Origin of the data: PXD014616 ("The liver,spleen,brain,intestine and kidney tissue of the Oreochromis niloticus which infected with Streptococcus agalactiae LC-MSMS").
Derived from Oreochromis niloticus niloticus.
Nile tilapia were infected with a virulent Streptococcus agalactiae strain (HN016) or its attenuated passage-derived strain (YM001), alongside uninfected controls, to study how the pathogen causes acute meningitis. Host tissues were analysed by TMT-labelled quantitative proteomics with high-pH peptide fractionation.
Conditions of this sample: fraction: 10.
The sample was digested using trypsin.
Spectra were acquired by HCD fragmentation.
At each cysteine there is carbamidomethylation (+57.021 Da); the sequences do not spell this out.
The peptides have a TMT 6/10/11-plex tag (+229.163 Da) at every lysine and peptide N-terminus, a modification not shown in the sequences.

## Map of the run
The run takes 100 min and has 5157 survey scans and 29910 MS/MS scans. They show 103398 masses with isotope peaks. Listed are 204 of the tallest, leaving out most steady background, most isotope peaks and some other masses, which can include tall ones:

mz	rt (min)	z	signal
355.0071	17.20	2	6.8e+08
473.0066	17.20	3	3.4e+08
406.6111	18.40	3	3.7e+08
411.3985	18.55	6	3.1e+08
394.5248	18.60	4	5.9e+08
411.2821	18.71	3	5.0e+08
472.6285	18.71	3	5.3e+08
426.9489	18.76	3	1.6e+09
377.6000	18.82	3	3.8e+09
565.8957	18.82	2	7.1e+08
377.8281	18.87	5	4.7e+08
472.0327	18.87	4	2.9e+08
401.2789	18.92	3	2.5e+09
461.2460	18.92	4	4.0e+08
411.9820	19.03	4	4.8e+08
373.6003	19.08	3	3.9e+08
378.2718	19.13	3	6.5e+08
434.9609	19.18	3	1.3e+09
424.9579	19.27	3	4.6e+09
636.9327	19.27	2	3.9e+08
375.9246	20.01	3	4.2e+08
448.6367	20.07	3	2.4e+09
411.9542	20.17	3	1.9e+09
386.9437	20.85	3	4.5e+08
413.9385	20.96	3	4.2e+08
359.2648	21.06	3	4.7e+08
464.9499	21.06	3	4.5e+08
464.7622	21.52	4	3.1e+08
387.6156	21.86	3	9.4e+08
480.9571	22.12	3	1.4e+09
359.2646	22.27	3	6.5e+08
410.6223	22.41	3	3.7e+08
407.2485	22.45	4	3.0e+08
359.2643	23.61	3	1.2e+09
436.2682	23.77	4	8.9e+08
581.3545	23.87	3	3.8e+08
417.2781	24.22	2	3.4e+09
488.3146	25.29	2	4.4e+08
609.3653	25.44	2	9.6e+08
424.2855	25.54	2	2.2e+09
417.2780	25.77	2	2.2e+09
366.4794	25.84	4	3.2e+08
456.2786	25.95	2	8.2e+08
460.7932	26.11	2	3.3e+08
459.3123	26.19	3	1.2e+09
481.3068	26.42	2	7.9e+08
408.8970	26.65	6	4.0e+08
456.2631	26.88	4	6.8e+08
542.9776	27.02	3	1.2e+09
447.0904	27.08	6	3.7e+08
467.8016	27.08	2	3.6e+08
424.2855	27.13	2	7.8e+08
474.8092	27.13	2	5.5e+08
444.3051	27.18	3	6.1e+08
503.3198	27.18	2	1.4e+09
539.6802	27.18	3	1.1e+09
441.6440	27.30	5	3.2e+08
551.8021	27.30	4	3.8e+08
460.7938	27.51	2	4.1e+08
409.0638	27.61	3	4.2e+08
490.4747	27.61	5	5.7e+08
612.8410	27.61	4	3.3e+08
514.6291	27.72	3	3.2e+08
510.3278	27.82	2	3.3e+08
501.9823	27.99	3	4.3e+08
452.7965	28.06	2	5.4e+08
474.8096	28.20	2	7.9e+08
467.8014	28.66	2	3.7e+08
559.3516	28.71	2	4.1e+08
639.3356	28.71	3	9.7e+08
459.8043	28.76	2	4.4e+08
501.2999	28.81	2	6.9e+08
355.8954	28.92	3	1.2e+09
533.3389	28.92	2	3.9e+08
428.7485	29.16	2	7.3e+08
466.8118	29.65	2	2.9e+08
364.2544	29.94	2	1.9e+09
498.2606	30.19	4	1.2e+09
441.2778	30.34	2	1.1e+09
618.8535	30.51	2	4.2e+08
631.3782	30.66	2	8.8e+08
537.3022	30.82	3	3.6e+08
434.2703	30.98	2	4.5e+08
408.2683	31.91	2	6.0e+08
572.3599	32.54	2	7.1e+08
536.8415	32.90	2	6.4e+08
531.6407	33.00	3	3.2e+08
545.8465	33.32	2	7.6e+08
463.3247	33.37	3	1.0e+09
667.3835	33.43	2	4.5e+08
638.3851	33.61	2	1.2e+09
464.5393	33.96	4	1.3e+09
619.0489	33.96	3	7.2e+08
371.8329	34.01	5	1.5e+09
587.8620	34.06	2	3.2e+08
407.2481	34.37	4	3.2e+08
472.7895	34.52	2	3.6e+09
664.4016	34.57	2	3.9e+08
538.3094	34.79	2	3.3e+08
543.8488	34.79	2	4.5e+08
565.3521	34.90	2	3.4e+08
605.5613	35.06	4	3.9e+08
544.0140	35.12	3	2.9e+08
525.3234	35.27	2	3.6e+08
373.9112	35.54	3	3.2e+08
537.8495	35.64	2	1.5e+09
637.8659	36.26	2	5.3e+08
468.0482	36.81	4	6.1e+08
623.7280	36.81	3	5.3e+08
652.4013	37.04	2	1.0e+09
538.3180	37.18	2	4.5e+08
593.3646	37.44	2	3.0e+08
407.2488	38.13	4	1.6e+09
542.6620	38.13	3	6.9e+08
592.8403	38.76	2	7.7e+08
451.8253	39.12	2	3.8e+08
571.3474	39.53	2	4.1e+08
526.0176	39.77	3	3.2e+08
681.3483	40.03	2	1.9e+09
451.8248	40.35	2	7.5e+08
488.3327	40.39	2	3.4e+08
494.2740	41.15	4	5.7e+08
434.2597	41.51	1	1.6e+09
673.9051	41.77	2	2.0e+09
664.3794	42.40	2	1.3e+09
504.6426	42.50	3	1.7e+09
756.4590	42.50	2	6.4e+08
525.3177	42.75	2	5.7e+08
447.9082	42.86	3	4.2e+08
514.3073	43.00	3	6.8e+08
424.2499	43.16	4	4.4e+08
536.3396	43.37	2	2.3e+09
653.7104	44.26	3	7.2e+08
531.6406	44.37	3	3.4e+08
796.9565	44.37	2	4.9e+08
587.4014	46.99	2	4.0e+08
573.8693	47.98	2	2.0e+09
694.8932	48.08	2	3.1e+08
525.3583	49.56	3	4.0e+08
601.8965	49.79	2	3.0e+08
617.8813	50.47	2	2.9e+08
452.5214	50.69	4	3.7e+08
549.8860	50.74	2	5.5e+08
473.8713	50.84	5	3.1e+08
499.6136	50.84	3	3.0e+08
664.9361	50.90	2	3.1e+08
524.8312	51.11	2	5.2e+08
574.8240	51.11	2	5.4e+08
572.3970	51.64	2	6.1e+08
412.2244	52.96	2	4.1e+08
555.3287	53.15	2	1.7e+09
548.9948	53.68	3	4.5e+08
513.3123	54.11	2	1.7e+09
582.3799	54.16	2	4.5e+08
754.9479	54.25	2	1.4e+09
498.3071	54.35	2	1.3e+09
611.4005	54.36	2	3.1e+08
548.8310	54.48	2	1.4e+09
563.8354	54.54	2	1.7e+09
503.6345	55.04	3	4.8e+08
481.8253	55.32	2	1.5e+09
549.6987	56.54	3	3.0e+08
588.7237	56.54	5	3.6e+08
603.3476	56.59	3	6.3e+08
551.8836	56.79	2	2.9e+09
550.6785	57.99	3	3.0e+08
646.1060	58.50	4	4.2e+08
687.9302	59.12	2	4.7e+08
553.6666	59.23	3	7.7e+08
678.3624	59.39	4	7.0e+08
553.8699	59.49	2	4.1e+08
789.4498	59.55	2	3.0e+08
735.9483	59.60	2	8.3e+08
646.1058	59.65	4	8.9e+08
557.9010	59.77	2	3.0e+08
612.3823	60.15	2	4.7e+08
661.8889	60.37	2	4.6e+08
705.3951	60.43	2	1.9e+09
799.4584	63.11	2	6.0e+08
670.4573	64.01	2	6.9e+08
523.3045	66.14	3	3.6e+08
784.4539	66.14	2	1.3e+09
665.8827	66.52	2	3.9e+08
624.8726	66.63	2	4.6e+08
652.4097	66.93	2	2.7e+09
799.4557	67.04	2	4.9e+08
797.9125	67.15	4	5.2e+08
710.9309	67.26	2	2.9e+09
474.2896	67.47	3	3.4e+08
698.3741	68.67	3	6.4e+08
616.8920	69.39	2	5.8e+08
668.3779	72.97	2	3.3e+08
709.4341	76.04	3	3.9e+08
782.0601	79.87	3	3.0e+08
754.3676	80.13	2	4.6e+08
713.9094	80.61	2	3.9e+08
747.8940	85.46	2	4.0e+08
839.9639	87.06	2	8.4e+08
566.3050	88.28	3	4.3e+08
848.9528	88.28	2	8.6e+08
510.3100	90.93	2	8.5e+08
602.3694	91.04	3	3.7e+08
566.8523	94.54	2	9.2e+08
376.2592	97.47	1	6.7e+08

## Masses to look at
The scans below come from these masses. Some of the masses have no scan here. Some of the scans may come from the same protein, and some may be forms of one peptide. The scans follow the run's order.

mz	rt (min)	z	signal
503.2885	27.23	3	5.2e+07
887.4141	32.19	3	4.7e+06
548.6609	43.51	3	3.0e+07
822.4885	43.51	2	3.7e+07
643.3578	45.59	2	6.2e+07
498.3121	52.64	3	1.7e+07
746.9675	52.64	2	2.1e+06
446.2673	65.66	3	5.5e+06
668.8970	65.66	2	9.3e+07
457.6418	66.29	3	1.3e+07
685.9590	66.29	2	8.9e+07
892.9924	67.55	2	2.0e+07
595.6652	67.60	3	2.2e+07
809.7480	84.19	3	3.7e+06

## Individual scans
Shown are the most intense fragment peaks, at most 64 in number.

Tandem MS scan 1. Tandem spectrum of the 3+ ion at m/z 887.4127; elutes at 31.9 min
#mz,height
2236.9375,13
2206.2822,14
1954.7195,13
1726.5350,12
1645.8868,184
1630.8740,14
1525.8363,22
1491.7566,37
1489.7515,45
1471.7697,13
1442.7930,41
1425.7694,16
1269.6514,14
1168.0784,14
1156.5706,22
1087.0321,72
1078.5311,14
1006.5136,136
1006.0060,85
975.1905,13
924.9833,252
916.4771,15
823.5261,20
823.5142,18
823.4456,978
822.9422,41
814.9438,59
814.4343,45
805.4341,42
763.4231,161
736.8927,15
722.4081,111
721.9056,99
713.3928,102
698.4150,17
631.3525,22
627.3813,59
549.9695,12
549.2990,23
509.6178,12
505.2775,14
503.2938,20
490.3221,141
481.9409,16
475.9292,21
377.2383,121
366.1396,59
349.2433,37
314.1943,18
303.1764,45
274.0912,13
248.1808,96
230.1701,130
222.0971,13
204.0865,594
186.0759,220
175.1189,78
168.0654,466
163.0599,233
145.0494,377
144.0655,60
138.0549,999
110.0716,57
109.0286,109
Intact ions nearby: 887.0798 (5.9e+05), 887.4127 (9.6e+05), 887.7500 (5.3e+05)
Ions assigned: 110.0716 = immonium H | 138.0549 = oxonium HexNAc fragment | 144.0655 = oxonium HexNAc fragment | 168.0654 = oxonium HexNAc-2H2O | 175.1189 = y1+ | 186.0759 = oxonium HexNAc-H2O | 204.0865 = oxonium HexNAc | 230.1701 = tag ion | 303.1764 = y3+ | 314.1943 = b3++ | 349.2433 = a1+ | 366.1396 = oxonium HexHexNAc | 377.2383 = b1+ | 490.3221 = b2+ | 503.2938 = y5+ | 505.2775 = b7-H2O++ | 549.2990 = Y1+++ | 627.3813 = b3+ | 631.3525 = y6+ | 698.4150 = b4+ | 721.9056 = Y0++ | 722.4081 = Y0++ 13C | 823.4456 = Y1++ | 924.9833 = Y2++ | 1006.0060 = Y3++ | 1006.5136 = Y3++ 13C | 1087.0321 = Y4++ | 1442.7930 = Y0+ | 1645.8868 = Y1+
Interpretation: FLHAN(+1216.42)QSLGAR picked at isotope +1
Confidence: probable, 90%
Protein: Collagen type VI alpha 1 chain (COL6A1, A0A669E637)

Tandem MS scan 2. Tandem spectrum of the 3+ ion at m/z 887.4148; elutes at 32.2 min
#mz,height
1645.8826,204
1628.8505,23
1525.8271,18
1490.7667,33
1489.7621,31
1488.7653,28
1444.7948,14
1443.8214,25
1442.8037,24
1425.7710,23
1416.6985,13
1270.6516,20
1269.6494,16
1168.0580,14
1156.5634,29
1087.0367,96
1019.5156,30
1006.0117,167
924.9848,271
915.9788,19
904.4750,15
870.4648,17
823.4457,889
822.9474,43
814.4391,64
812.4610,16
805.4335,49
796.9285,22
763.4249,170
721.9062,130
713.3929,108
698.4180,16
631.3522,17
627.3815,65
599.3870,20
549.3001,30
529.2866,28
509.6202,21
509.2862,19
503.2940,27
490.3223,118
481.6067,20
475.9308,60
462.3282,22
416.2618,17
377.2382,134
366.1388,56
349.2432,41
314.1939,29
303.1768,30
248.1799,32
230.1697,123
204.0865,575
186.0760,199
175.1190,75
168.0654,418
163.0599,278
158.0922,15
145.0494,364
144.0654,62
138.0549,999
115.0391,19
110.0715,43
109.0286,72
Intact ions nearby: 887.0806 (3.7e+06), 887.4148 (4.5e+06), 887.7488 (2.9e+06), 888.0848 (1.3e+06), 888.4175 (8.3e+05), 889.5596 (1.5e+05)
Ions assigned: 110.0715 = immonium H | 138.0549 = oxonium HexNAc fragment | 144.0654 = oxonium HexNAc fragment | 158.0922 = y1-NH3+ | 168.0654 = oxonium HexNAc-2H2O | 175.1190 = y1+ | 186.0760 = oxonium HexNAc-H2O | 204.0865 = oxonium HexNAc | 230.1697 = tag ion | 303.1768 = y3+ | 314.1939 = b3++ | 349.2432 = a1+ | 366.1388 = oxonium HexHexNAc | 377.2382 = b1+ | 416.2618 = y4+ | 462.3282 = a2+ | 481.6067 = Y0+++ | 490.3223 = b2+ | 503.2940 = y5+ | 549.3001 = Y1+++ | 599.3870 = a3+ | 627.3815 = b3+ | 631.3522 = y6+ | 698.4180 = b4+ | 721.9062 = Y0++ | 812.4610 = b5+ | 823.4457 = Y1++ | 924.9848 = Y2++ | 1006.0117 = Y3++ | 1087.0367 = Y4++ | 1168.0580 = Y5++ | 1442.8037 = Y0+ | 1645.8826 = Y1+
Interpretation: FLHAN(+1216.42)QSLGAR picked at isotope +1
Confidence: probable, 90%
Protein: Collagen type VI alpha 1 chain (COL6A1, A0A669E637)

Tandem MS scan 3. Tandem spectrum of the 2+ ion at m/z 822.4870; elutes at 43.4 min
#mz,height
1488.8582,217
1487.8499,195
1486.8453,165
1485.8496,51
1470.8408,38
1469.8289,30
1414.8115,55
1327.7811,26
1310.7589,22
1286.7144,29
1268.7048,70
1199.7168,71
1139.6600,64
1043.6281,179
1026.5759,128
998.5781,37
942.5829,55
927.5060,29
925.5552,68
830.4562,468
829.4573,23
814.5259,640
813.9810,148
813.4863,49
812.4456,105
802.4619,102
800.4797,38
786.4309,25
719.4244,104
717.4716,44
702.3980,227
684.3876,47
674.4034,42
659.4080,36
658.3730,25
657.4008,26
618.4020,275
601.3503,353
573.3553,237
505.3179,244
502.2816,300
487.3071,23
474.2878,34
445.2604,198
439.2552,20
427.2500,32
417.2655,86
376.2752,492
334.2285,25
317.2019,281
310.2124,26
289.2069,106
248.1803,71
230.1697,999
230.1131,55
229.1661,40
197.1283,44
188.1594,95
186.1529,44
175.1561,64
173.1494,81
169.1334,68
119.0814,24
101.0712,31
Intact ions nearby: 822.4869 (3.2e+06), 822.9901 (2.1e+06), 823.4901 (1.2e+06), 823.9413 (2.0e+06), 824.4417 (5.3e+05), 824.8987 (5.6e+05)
Ions assigned: 101.0712 = immonium Q | 169.1334 = internal-PV-CO | 197.1283 = internal-PV | 230.1131 = internal-TQ | 230.1697 = tag ion | 289.2069 = a1+ | 310.2124 = internal-PVL | 317.2019 = b1+ | 376.2752 = y1+ | 417.2655 = a2+ | 427.2500 = b2-H2O+ | 439.2552 = internal-PVLE | 445.2604 = b2+ | 474.2878 = a3+ | 487.3071 = y2-H2O+ | 502.2816 = b3+ | 505.3179 = y2+ | 573.3553 = a4+ | 601.3503 = b4+ | 618.4020 = y3+ | 674.4034 = a5+ | 684.3876 = b5-H2O+ | 702.3980 = b5+ | 717.4716 = y4+ | 802.4619 = a6+ | 812.4456 = b6-H2O+ | 813.4863 = parent-H2O++ | 813.9810 = parent-NH3++ | 814.5259 = y5+ | 830.4562 = b6+ | 925.5552 = y6-NH3+ | 927.5060 = b7+ | 942.5829 = y6+ | 998.5781 = a8+ | 1026.5759 = b8+ | 1043.6281 = y7+ | 1139.6600 = b9+ | 1199.7168 = y9+ | 1268.7048 = b10+ | 1310.7589 = y10-NH3+ | 1327.7811 = y10+
Interpretation: SQGVTQPVLEK
Confidence: secure, 99%
Protein: Collagen type VI alpha 1 chain (COL6A1, A0A669E637)

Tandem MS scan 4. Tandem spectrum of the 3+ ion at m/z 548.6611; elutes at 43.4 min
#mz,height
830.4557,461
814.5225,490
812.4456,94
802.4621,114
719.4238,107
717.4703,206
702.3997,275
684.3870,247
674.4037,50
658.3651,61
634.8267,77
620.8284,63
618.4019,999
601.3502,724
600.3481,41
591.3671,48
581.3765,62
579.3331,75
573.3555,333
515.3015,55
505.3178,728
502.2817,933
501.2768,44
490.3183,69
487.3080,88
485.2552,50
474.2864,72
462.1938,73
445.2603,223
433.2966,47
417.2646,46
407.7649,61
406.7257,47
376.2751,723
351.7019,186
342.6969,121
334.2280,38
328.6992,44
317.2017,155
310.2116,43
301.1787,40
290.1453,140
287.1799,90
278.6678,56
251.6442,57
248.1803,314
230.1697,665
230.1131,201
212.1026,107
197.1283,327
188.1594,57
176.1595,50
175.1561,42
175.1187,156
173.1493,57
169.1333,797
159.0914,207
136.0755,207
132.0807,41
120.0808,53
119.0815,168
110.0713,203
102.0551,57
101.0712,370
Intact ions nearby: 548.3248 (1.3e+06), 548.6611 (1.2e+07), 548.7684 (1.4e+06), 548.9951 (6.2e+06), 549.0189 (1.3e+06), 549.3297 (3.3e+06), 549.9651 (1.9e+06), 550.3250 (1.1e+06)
The same neutral mass as scan 3, in a different charge state and at about the same time. The peaks in common include scan 3's b4+, b5+, b6+, y1+, y2+, y3+, y4+ and y5+.
Ions assigned: 101.0712 = immonium Q | 102.0551 = immonium E | 169.1333 = internal-PV-CO | 197.1283 = internal-PV | 212.1026 = internal-TQ-H2O | 230.1131 = internal-TQ | 230.1697 = tag ion | 310.2116 = internal-PVL | 317.2017 = b1+ | 376.2751 = y1+ | 407.7649 = y5++ | 417.2646 = a2+ | 445.2603 = b2+ | 474.2864 = a3+ | 485.2552 = b3-NH3+ | 487.3080 = y2-H2O+ | 502.2817 = b3+ | 505.3178 = y2+ | 573.3555 = a4+ | 601.3502 = b4+ | 618.4019 = y3+ | 674.4037 = a5+ | 684.3870 = b5-H2O+ | 702.3997 = b5+ | 717.4703 = y4+ | 802.4621 = a6+ | 812.4456 = b6-H2O+ | 814.5225 = y5+ | 830.4557 = b6+
Interpretation: SQGVTQPVLEK
Confidence: secure, 99%
Protein: Collagen type VI alpha 1 chain (COL6A1, A0A669E637)

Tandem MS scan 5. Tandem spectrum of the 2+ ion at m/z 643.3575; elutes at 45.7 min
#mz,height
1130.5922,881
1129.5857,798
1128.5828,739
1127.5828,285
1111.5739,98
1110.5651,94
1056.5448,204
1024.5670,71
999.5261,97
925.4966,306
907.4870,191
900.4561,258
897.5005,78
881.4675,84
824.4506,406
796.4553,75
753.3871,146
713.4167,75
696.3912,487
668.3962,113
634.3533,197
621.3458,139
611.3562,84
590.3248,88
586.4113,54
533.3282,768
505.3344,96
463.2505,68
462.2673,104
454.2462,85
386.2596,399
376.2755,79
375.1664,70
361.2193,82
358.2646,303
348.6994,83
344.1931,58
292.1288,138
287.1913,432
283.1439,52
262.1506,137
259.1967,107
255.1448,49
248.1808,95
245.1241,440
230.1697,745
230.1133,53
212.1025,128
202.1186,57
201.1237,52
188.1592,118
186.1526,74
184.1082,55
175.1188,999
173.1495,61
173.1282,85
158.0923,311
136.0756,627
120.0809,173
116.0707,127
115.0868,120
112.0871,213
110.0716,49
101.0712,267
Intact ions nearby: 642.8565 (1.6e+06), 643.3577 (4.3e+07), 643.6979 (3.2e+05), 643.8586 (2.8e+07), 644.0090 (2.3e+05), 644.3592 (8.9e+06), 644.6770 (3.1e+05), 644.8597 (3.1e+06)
Ions assigned: 101.0712 = immonium Q | 112.0871 = immonium R-NH3 | 120.0809 = immonium F | 136.0756 = immonium Y | 158.0923 = y1-NH3+ | 173.1282 = internal-TV-CO | 175.1188 = y1+ | 201.1237 = internal-TV | 202.1186 = internal-QT-CO | 212.1025 = internal-QT-H2O | 230.1133 = internal-QT | 230.1697 = tag ion | 245.1241 = y2-NH3+ | 259.1967 = a1+ | 262.1506 = y2+ | 287.1913 = b1+ | 292.1288 = internal-YQ | 344.1931 = y3-NH3+ | 358.2646 = a2+ | 361.2193 = y3+ | 386.2596 = b2+ | 462.2673 = y4+ | 505.3344 = a3+ | 533.3282 = b3+ | 590.3248 = y5+ | 634.3533 = parent-H2O++ | 668.3962 = a4+ | 696.3912 = b4+ | 753.3871 = y6+ | 796.4553 = a5+ | 824.4506 = b5+ | 897.5005 = a6+ | 900.4561 = y7+ | 907.4870 = b6-H2O+ | 925.4966 = b6+ | 999.5261 = y8+ | 1024.5670 = b7+
Interpretation: GVFYQTVSR
Confidence: secure, 99%
Protein: Collagen type VI alpha 1 chain (COL6A1, A0A669E637)

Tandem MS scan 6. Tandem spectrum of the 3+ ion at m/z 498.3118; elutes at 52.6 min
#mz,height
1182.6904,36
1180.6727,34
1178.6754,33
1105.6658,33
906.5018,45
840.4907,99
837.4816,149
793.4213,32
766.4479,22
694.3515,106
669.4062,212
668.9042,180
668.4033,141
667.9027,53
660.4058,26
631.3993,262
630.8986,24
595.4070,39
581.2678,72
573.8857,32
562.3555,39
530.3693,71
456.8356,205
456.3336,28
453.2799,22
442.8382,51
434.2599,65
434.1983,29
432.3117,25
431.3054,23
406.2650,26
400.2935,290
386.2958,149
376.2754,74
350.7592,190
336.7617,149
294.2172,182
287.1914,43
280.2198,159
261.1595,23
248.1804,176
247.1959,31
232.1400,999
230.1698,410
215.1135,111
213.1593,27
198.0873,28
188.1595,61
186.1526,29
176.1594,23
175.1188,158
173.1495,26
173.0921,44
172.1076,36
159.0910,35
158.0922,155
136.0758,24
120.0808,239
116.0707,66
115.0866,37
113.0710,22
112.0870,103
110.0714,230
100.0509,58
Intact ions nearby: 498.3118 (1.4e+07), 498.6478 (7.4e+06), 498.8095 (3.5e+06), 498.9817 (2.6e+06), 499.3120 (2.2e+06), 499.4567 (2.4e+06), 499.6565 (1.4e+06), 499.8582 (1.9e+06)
Ions assigned: 112.0870 = immonium R-NH3 | 120.0808 = immonium F | 158.0922 = y1-NH3+ | 175.1188 = y1+ | 213.1593 = internal-LV | 215.1135 = y2-NH3+ | 230.1698 = tag ion | 232.1400 = y2+ | 261.1595 = internal-LF | 294.2172 = b1++ | 350.7592 = b2++ | 400.2935 = b3++ | 434.1983 = y4+ | 456.8356 = b4++ | 530.3693 = b5++ | 573.8857 = b6++ | 581.2678 = y5+ | 631.3993 = b7++ | 694.3515 = y6+ | 793.4213 = y7+ | 906.5018 = y8+
Interpretation: KLVLFSDGR
Confidence: secure, 99%
Protein: Collagen type VI alpha 1 chain (COL6A1, A0A669E637)

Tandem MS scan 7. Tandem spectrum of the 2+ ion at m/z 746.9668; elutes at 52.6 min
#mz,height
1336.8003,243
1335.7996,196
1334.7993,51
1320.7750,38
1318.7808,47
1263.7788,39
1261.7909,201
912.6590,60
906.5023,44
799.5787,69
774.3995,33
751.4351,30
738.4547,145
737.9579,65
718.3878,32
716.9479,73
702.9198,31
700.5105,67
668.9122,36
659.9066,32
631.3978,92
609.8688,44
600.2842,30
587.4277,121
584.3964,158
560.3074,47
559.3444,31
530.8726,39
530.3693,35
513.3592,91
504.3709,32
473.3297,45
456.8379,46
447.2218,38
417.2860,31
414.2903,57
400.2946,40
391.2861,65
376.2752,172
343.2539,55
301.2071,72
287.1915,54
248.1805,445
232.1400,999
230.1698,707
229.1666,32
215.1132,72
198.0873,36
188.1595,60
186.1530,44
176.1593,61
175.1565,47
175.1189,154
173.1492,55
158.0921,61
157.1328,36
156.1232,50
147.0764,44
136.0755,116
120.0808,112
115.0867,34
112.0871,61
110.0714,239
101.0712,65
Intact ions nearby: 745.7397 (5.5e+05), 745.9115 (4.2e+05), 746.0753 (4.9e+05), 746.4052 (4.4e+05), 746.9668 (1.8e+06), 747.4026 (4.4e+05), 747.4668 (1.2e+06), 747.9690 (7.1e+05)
The same neutral mass as scan 6, in a different charge state and at about the same time. Recurring here: that scan's b4++, b5++, b7++, y1+, y2+ and y8+.
Ions assigned: 112.0871 = immonium R-NH3 | 120.0808 = immonium F | 158.0921 = y1-NH3+ | 175.1189 = y1+ | 215.1132 = y2-NH3+ | 230.1698 = tag ion | 232.1400 = y2+ | 456.8379 = b4++ | 530.3693 = b5++ | 530.8726 = b5++ 13C | 587.4277 = b1+ | 631.3978 = b7++ | 659.9066 = b8++ | 700.5105 = b2+ | 737.9579 = parent-H2O++ | 738.4547 = parent-NH3++ | 799.5787 = b3+ | 906.5023 = y8+ | 912.6590 = b4+ | 1261.7909 = b7+
Interpretation: KLVLFSDGR
Confidence: secure, 99%
Protein: Collagen type VI alpha 1 chain (COL6A1, A0A669E637)

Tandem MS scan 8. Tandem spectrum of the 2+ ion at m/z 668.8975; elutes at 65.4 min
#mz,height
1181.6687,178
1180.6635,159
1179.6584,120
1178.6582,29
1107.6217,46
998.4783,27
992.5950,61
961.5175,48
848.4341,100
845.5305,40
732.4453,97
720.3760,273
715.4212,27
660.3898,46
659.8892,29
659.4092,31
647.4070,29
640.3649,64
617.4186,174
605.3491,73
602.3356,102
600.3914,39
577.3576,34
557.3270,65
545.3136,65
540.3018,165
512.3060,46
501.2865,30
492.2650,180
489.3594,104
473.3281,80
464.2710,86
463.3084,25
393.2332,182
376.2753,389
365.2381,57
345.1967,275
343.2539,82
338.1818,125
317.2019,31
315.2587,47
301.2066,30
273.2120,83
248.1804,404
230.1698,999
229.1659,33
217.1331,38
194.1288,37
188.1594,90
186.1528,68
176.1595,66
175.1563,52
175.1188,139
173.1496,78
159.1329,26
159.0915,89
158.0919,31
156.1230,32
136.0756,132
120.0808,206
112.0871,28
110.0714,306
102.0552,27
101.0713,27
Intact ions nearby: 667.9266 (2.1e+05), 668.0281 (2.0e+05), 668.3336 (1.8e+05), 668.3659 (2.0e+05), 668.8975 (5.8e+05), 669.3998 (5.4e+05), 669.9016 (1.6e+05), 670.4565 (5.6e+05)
Ions assigned: 101.0713 = immonium Q | 120.0808 = immonium F | 230.1698 = tag ion | 317.2019 = a1+ | 345.1967 = b1+ | 376.2753 = y1+ | 464.2710 = a2+ | 489.3594 = y2+ | 492.2650 = b2+ | 577.3576 = a3+ | 600.3914 = y3-NH3+ | 605.3491 = b3+ | 617.4186 = y3+ | 659.8892 = parent-H2O++ | 660.3898 = parent-NH3++ | 715.4212 = y4-NH3+ | 720.3760 = b4+ | 732.4453 = y4+ | 845.5305 = y5+ | 848.4341 = b5+ | 961.5175 = b6+ | 992.5950 = y6+
Interpretation: DFIDQLK
Confidence: secure, 99%
Protein: Collagen type VI alpha 1 chain (COL6A1, A0A669E637)

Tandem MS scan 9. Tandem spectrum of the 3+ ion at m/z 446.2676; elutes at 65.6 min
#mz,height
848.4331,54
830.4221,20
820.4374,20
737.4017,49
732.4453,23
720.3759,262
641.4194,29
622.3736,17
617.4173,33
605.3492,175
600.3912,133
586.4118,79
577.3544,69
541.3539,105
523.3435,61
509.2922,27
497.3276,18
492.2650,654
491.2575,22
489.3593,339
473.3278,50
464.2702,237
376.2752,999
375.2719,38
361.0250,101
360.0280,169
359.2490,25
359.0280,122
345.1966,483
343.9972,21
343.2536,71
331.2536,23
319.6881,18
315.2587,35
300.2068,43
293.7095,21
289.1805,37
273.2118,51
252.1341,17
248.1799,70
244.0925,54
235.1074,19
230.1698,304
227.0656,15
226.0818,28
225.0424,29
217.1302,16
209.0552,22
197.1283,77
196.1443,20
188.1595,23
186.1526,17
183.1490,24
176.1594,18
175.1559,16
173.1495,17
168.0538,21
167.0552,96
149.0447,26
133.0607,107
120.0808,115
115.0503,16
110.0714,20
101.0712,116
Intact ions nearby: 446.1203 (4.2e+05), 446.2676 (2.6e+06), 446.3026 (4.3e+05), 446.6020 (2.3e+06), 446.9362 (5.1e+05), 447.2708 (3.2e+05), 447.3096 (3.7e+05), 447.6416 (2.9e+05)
Same neutral mass as scan 8, in a different charge state and at about the same time. The peaks in common include scan 8's b2+, b3+, b4+, b5+, y1+, y2+, y3+ and y4+.
Ions assigned: 101.0712 = immonium Q | 120.0808 = immonium F | 230.1698 = tag ion | 244.0925 = internal-DQ | 345.1966 = b1+ | 359.2490 = y1-NH3+ | 376.2752 = y1+ | 464.2702 = a2+ | 489.3593 = y2+ | 492.2650 = b2+ | 577.3544 = a3+ | 600.3912 = y3-NH3+ | 605.3492 = b3+ | 617.4173 = y3+ | 720.3759 = b4+ | 732.4453 = y4+ | 820.4374 = a5+ | 830.4221 = b5-H2O+ | 848.4331 = b5+
Interpretation: DFIDQLK
Confidence: secure, 99%
Protein: Collagen type VI alpha 1 chain (COL6A1, A0A669E637)

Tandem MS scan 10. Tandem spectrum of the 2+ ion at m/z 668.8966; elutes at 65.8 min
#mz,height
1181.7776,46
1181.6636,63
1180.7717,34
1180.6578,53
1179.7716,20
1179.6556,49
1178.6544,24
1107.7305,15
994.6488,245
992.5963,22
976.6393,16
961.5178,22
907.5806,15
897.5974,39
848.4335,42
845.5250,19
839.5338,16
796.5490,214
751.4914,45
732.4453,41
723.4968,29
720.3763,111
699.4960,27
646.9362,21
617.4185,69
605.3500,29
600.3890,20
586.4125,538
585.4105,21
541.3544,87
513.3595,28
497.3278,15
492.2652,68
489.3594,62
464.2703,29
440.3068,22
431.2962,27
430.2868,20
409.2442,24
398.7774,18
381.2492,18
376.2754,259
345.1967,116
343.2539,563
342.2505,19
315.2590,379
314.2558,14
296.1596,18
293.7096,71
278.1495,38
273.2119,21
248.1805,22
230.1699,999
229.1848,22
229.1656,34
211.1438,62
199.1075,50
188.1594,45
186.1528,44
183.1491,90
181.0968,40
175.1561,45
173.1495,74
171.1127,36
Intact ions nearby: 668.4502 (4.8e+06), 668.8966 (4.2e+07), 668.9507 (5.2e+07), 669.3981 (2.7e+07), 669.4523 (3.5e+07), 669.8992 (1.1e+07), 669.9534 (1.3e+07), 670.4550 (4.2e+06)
Same precursor as scan 8 and at about the same time. Recurring here: scan 8's b5+, b6+, y1+, y2+, y3+, y4+, y5+ and y6+.
Ions assigned: 230.1699 = tag ion | 345.1967 = b1+ | 376.2754 = y1+ | 464.2703 = a2+ | 489.3594 = y2+ | 492.2652 = b2+ | 600.3890 = y3-NH3+ | 605.3500 = b3+ | 617.4185 = y3+ | 720.3763 = b4+ | 732.4453 = y4+ | 845.5250 = y5+ | 848.4335 = b5+ | 961.5178 = b6+ | 992.5963 = y6+
Interpretation: DFIDQLK
Confidence: secure, 99%
Protein: Collagen type VI alpha 1 chain (COL6A1, A0A669E637)

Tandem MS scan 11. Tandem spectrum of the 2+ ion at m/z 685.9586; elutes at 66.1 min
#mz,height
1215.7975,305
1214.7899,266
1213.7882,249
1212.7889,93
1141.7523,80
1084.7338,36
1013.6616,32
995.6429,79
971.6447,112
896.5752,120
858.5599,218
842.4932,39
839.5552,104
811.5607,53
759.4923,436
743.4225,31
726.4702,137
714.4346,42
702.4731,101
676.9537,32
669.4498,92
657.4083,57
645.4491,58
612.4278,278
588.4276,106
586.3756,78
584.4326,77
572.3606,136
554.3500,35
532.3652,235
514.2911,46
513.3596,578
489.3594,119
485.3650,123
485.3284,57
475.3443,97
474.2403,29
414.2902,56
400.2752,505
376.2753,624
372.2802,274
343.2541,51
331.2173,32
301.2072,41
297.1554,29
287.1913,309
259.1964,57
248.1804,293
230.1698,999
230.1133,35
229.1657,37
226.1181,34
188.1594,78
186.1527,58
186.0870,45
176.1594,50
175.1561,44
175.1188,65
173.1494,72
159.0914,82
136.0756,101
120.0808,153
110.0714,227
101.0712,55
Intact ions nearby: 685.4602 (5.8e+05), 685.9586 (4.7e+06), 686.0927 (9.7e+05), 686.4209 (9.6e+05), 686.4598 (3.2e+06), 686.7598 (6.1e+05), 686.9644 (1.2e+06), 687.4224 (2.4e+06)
Ions assigned: 230.1698 = tag ion | 259.1964 = a1+ | 287.1913 = b1+ | 372.2802 = a2+ | 376.2753 = y1+ | 400.2752 = b2+ | 475.3443 = y2+ | 485.3650 = a3+ | 513.3596 = b3+ | 532.3652 = y3+ | 584.4326 = a4+ | 612.4278 = b4+ | 645.4491 = y4+ | 669.4498 = b5+ | 676.9537 = parent-H2O++ | 702.4731 = y5+ | 726.4702 = b6+ | 759.4923 = y6+ | 811.5607 = a7+ | 839.5552 = b7+ | 858.5599 = y7+ | 896.5752 = b8+ | 971.6447 = y8+ | 995.6429 = b9+ | 1084.7338 = y9+
Interpretation: GLLVGGLGVK
Confidence: secure, 99%
Protein: Collagen type VI alpha 1 chain (COL6A1, A0A669E637)

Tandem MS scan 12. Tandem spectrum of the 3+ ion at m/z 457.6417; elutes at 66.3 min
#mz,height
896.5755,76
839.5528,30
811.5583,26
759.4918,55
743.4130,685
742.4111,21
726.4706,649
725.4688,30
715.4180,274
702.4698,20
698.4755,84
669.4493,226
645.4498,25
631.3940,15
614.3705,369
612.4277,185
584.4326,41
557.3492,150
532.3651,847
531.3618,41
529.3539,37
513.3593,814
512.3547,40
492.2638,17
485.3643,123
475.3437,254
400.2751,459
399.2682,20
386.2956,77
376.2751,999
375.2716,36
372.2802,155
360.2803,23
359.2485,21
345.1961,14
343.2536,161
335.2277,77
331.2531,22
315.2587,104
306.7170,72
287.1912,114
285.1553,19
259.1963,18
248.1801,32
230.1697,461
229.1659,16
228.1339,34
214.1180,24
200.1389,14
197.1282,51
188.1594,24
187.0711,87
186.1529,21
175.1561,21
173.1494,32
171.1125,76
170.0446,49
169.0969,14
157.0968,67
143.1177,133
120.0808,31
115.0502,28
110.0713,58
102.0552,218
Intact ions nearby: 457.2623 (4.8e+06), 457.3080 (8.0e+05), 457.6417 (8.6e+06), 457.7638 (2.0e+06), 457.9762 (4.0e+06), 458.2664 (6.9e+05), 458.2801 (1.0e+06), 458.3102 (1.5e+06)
The same neutral mass as scan 11, at another charge and at about the same time. Recurring here: that scan's b7+, b8+, y1+, y2+, y3+, y4+, y5+ and y6+.
Ions assigned: 115.0502 = internal-GG | 143.1177 = internal-GL-CO | 157.0968 = internal-VG | 171.1125 = internal-GL | 214.1180 = internal-VGG | 228.1339 = internal-GGL | 230.1697 = tag ion | 259.1963 = a1+ | 285.1553 = internal-GGLG | 287.1912 = b1+ | 359.2485 = y1-NH3+ | 372.2802 = a2+ | 376.2751 = y1+ | 400.2751 = b2+ | 475.3437 = y2+ | 485.3643 = a3+ | 513.3593 = b3+ | 532.3651 = y3+ | 584.4326 = a4+ | 612.4277 = b4+ | 645.4498 = y4+ | 669.4493 = b5+ | 698.4755 = a6+ | 702.4698 = y5+ | 726.4706 = b6+ | 759.4918 = y6+ | 811.5583 = a7+ | 839.5528 = b7+ | 896.5755 = b8+
Interpretation: GLLVGGLGVK
Confidence: secure, 99%
Protein: Collagen type VI alpha 1 chain (COL6A1, A0A669E637)

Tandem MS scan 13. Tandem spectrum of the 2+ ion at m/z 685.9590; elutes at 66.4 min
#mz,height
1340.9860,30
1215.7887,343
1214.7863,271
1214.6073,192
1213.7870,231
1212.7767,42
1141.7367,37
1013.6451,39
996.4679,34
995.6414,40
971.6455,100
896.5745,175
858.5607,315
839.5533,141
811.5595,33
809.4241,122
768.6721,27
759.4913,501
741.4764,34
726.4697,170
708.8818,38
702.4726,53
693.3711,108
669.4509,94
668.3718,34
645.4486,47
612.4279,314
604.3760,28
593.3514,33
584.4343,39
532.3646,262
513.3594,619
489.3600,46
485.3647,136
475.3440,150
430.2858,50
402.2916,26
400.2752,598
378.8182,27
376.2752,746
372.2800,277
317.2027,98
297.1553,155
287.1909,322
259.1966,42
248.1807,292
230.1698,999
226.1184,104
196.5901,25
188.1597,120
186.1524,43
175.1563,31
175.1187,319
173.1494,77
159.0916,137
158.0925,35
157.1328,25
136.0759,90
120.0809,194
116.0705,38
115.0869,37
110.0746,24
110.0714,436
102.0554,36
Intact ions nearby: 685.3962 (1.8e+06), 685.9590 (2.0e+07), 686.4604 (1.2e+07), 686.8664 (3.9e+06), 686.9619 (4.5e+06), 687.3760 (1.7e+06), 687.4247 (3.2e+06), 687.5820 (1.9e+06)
The same neutral mass as scan 12, in a different charge state and at about the same time. The peaks in common include that scan's b7+, b8+, y1+, y2+, y3+, y4+, y5+ and y6+.
Ions assigned: 230.1698 = tag ion | 259.1966 = a1+ | 287.1909 = b1+ | 372.2800 = a2+ | 376.2752 = y1+ | 400.2752 = b2+ | 475.3440 = y2+ | 485.3647 = a3+ | 513.3594 = b3+ | 532.3646 = y3+ | 584.4343 = a4+ | 612.4279 = b4+ | 645.4486 = y4+ | 669.4509 = b5+ | 702.4726 = y5+ | 726.4697 = b6+ | 759.4913 = y6+ | 811.5595 = a7+ | 839.5533 = b7+ | 858.5607 = y7+ | 896.5745 = b8+ | 971.6455 = y8+ | 995.6414 = b9+
Interpretation: GLLVGGLGVK
Confidence: secure, 99%
Protein: Collagen type VI alpha 1 chain (COL6A1, A0A669E637)

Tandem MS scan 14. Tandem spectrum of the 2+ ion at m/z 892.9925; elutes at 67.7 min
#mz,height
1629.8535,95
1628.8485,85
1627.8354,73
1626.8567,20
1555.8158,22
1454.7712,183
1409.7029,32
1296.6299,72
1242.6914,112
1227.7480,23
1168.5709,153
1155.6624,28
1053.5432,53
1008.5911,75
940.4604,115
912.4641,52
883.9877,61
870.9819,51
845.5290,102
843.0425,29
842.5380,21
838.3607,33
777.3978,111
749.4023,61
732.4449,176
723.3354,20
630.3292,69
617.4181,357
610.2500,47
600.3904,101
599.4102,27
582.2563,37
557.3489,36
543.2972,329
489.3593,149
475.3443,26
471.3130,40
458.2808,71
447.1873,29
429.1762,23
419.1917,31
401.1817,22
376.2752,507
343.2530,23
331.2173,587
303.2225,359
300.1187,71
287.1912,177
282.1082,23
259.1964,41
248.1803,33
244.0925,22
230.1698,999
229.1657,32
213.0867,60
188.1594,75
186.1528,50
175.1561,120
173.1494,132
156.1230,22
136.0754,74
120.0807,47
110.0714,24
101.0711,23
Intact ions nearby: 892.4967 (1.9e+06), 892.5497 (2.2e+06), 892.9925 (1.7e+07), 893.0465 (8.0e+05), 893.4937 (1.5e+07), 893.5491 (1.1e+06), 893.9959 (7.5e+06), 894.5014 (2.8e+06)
Ions assigned: 101.0711 = immonium Q | 120.0807 = immonium F | 136.0754 = immonium Y | 213.0867 = internal-PD | 230.1698 = tag ion | 244.0925 = internal-DQ | 282.1082 = internal-PDS-H2O | 300.1187 = internal-PDS | 303.2225 = a1+ | 331.2173 = b1+ | 376.2752 = y1+ | 447.1873 = internal-PDSF | 489.3593 = y2+ | 543.2972 = b3+ | 599.4102 = y3-H2O+ | 600.3904 = y3-NH3+ | 610.2500 = internal-PDSFY | 617.4181 = y3+ | 630.3292 = b4+ | 723.3354 = internal-PDSFYI | 732.4449 = y4+ | 749.4023 = a5+ | 777.3978 = b5+ | 845.5290 = y5+ | 883.9877 = parent-H2O++ | 912.4641 = a6+ | 940.4604 = b6+ | 1008.5911 = y6+ | 1053.5432 = b7+ | 1155.6624 = y7+ | 1168.5709 = b8+ | 1242.6914 = y8+ | 1296.6299 = b9+ | 1409.7029 = b10+ | 1454.7712 = y10+
Interpretation: TPDSFYIDQIK
Confidence: secure, 99%
Protein: Collagen type VI alpha 1 chain (COL6A1, A0A669E637)

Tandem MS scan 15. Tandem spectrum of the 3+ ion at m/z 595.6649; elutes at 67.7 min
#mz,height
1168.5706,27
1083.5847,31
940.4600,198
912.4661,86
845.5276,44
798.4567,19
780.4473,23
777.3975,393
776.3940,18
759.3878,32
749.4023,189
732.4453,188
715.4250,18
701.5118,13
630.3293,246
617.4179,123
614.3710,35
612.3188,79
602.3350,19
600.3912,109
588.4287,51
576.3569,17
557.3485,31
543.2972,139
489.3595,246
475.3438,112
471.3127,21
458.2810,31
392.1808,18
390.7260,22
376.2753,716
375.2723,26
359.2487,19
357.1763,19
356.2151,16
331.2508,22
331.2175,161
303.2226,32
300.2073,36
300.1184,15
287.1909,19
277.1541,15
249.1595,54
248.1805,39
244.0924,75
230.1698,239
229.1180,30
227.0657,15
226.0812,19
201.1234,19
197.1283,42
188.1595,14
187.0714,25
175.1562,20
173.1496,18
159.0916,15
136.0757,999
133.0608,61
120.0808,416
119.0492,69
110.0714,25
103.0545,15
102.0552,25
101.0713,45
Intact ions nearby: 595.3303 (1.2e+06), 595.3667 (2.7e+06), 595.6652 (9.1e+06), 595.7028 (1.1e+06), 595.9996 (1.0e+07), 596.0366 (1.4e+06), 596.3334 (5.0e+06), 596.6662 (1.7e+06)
Same neutral mass as scan 14, in a different charge state and at about the same time. Shared peaks include that scan's b5+, b6+, b8+, y1+, y2+, y3+, y4+ and y5+.
Ions assigned: 101.0713 = immonium Q | 120.0808 = immonium F | 136.0757 = immonium Y | 201.1234 = internal-ID-CO | 229.1180 = internal-ID | 230.1698 = tag ion | 244.0924 = internal-DQ | 249.1595 = internal-YI-CO | 277.1541 = internal-YI | 300.1184 = internal-PDS | 303.2226 = a1+ | 331.2175 = b1+ | 357.1763 = internal-IDQ | 359.2487 = y1-NH3+ | 376.2753 = y1+ | 392.1808 = internal-YID | 489.3595 = y2+ | 543.2972 = b3+ | 600.3912 = y3-NH3+ | 602.3350 = a4+ | 612.3188 = b4-H2O+ | 617.4179 = y3+ | 630.3293 = b4+ | 715.4250 = y4-NH3+ | 732.4453 = y4+ | 749.4023 = a5+ | 759.3878 = b5-H2O+ | 777.3975 = b5+ | 845.5276 = y5+ | 912.4661 = a6+ | 940.4600 = b6+ | 1168.5706 = b8+
Interpretation: TPDSFYIDQIK
Confidence: secure, 99%
Protein: Collagen type VI alpha 1 chain (COL6A1, A0A669E637)

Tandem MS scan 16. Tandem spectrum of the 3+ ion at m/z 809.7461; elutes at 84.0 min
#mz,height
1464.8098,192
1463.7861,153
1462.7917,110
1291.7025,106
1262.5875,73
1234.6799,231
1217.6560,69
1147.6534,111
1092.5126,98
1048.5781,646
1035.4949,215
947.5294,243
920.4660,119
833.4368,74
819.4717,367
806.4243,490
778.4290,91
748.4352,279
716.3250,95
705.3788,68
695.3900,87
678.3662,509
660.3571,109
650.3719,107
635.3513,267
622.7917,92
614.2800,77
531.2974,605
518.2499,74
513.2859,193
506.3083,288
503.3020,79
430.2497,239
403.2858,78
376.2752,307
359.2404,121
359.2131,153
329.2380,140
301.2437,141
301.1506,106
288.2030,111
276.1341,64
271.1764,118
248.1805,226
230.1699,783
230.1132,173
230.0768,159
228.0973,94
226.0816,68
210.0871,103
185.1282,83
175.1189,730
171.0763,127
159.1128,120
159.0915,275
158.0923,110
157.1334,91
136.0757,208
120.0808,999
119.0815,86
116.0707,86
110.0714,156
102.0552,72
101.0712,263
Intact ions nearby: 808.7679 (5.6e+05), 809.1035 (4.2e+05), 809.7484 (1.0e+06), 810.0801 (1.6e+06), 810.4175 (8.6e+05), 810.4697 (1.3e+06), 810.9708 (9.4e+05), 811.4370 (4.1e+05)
Ions assigned: 101.0712 = immonium Q | 102.0552 = immonium E | 120.0808 = immonium F | 157.1334 = internal-AL-CO | 158.0923 = y1-NH3+ | 175.1189 = y1+ | 185.1282 = internal-AL | 230.0768 = internal-ND | 230.1132 = internal-TQ | 230.1699 = tag ion | 271.1764 = y2-NH3+ | 276.1341 = internal-FQ | 288.2030 = y2+ | 301.1506 = internal-TQA | 359.2131 = b1+ | 359.2404 = y3+ | 430.2497 = b2+ | 503.3020 = a3+ | 506.3083 = y4+ | 513.2859 = b3-H2O+ | 531.2974 = b3+ | 635.3513 = y5+ | 650.3719 = a4+ | 660.3571 = b4-H2O+ | 678.3662 = b4+ | 748.4352 = y6+ | 778.4290 = a5+ | 806.4243 = b5+ | 819.4717 = y7+ | 920.4660 = b6+ | 947.5294 = y8+ | 1035.4949 = b7+ | 1048.5781 = y9+ | 1092.5126 = b8+ | 1147.6534 = y10+ | 1217.6560 = y11-NH3+ | 1234.6799 = y11+ | 1262.5875 = b10-H2O+
Interpretation: EATFQNDGTSVTQALEFAIR
Confidence: secure, 99%
Protein: Collagen type VI alpha 1 chain (COL6A1, A0A669E637)

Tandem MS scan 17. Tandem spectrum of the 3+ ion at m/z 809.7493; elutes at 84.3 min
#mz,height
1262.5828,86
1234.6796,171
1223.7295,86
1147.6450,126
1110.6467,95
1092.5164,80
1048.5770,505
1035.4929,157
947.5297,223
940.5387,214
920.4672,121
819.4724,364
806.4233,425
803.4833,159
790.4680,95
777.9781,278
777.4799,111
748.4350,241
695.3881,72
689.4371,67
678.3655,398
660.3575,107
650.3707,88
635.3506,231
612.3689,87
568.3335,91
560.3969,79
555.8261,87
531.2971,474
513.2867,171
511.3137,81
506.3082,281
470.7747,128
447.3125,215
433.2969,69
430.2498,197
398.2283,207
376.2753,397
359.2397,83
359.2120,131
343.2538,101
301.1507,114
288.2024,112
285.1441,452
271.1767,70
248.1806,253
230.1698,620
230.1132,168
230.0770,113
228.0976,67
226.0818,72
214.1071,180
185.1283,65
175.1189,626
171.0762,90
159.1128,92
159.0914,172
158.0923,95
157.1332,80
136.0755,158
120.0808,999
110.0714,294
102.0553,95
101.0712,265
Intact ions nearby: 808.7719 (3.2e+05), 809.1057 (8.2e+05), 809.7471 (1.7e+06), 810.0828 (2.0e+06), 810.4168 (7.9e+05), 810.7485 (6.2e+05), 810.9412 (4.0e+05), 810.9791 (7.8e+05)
Same precursor as scan 16 and at about the same time. The peaks in common include that scan's y4+, y5+, y6+, y7+, y8+, y9+, y10+ and y11+.
Ions assigned: 101.0712 = immonium Q | 102.0553 = immonium E | 120.0808 = immonium F | 157.1332 = internal-AL-CO | 158.0923 = y1-NH3+ | 175.1189 = y1+ | 185.1283 = internal-AL | 230.0770 = internal-ND | 230.1132 = internal-TQ | 230.1698 = tag ion | 271.1767 = y2-NH3+ | 288.2024 = y2+ | 301.1507 = internal-TQA | 359.2120 = b1+ | 359.2397 = y3+ | 430.2498 = b2+ | 506.3082 = y4+ | 513.2867 = b3-H2O+ | 531.2971 = b3+ | 635.3506 = y5+ | 650.3707 = a4+ | 660.3575 = b4-H2O+ | 678.3655 = b4+ | 748.4350 = y6+ | 806.4233 = b5+ | 819.4724 = y7+ | 920.4672 = b6+ | 947.5297 = y8+ | 1035.4929 = b7+ | 1048.5770 = y9+ | 1092.5164 = b8+ | 1147.6450 = y10+ | 1234.6796 = y11+ | 1262.5828 = b10-H2O+
Interpretation: EATFQNDGTSVTQALEFAIR
Confidence: secure, 99%
Protein: Collagen type VI alpha 1 chain (COL6A1, A0A669E637)

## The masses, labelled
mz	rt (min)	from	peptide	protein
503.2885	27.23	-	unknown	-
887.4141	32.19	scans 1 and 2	FLHAN(+1216.42)QSLGAR picked at isotope +1	COL6A1
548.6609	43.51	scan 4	SQGVTQPVLEK	COL6A1
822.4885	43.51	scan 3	SQGVTQPVLEK	COL6A1
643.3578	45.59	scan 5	GVFYQTVSR	COL6A1
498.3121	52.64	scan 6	KLVLFSDGR	COL6A1
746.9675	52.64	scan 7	KLVLFSDGR	COL6A1
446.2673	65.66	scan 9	DFIDQLK	COL6A1
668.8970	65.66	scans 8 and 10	DFIDQLK	COL6A1
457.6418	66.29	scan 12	GLLVGGLGVK	COL6A1
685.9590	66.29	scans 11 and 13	GLLVGGLGVK	COL6A1
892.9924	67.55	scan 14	TPDSFYIDQIK	COL6A1
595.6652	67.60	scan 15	TPDSFYIDQIK	COL6A1
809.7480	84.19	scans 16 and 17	EATFQNDGTSVTQALEFAIR	COL6A1

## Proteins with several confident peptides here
- Scans 1, 2, 3, 4, 5, 6, 7, 8, 9, 10, 11, 12, 13, 14, 15, 16 and 17: 8 peptides of Collagen type VI alpha 1 chain (COL6A1, A0A669E637). These scans cover residues 36-46, 51-57, 664-673, 771-781, 812-831, 845-864 and 921-929 of its 934 residues.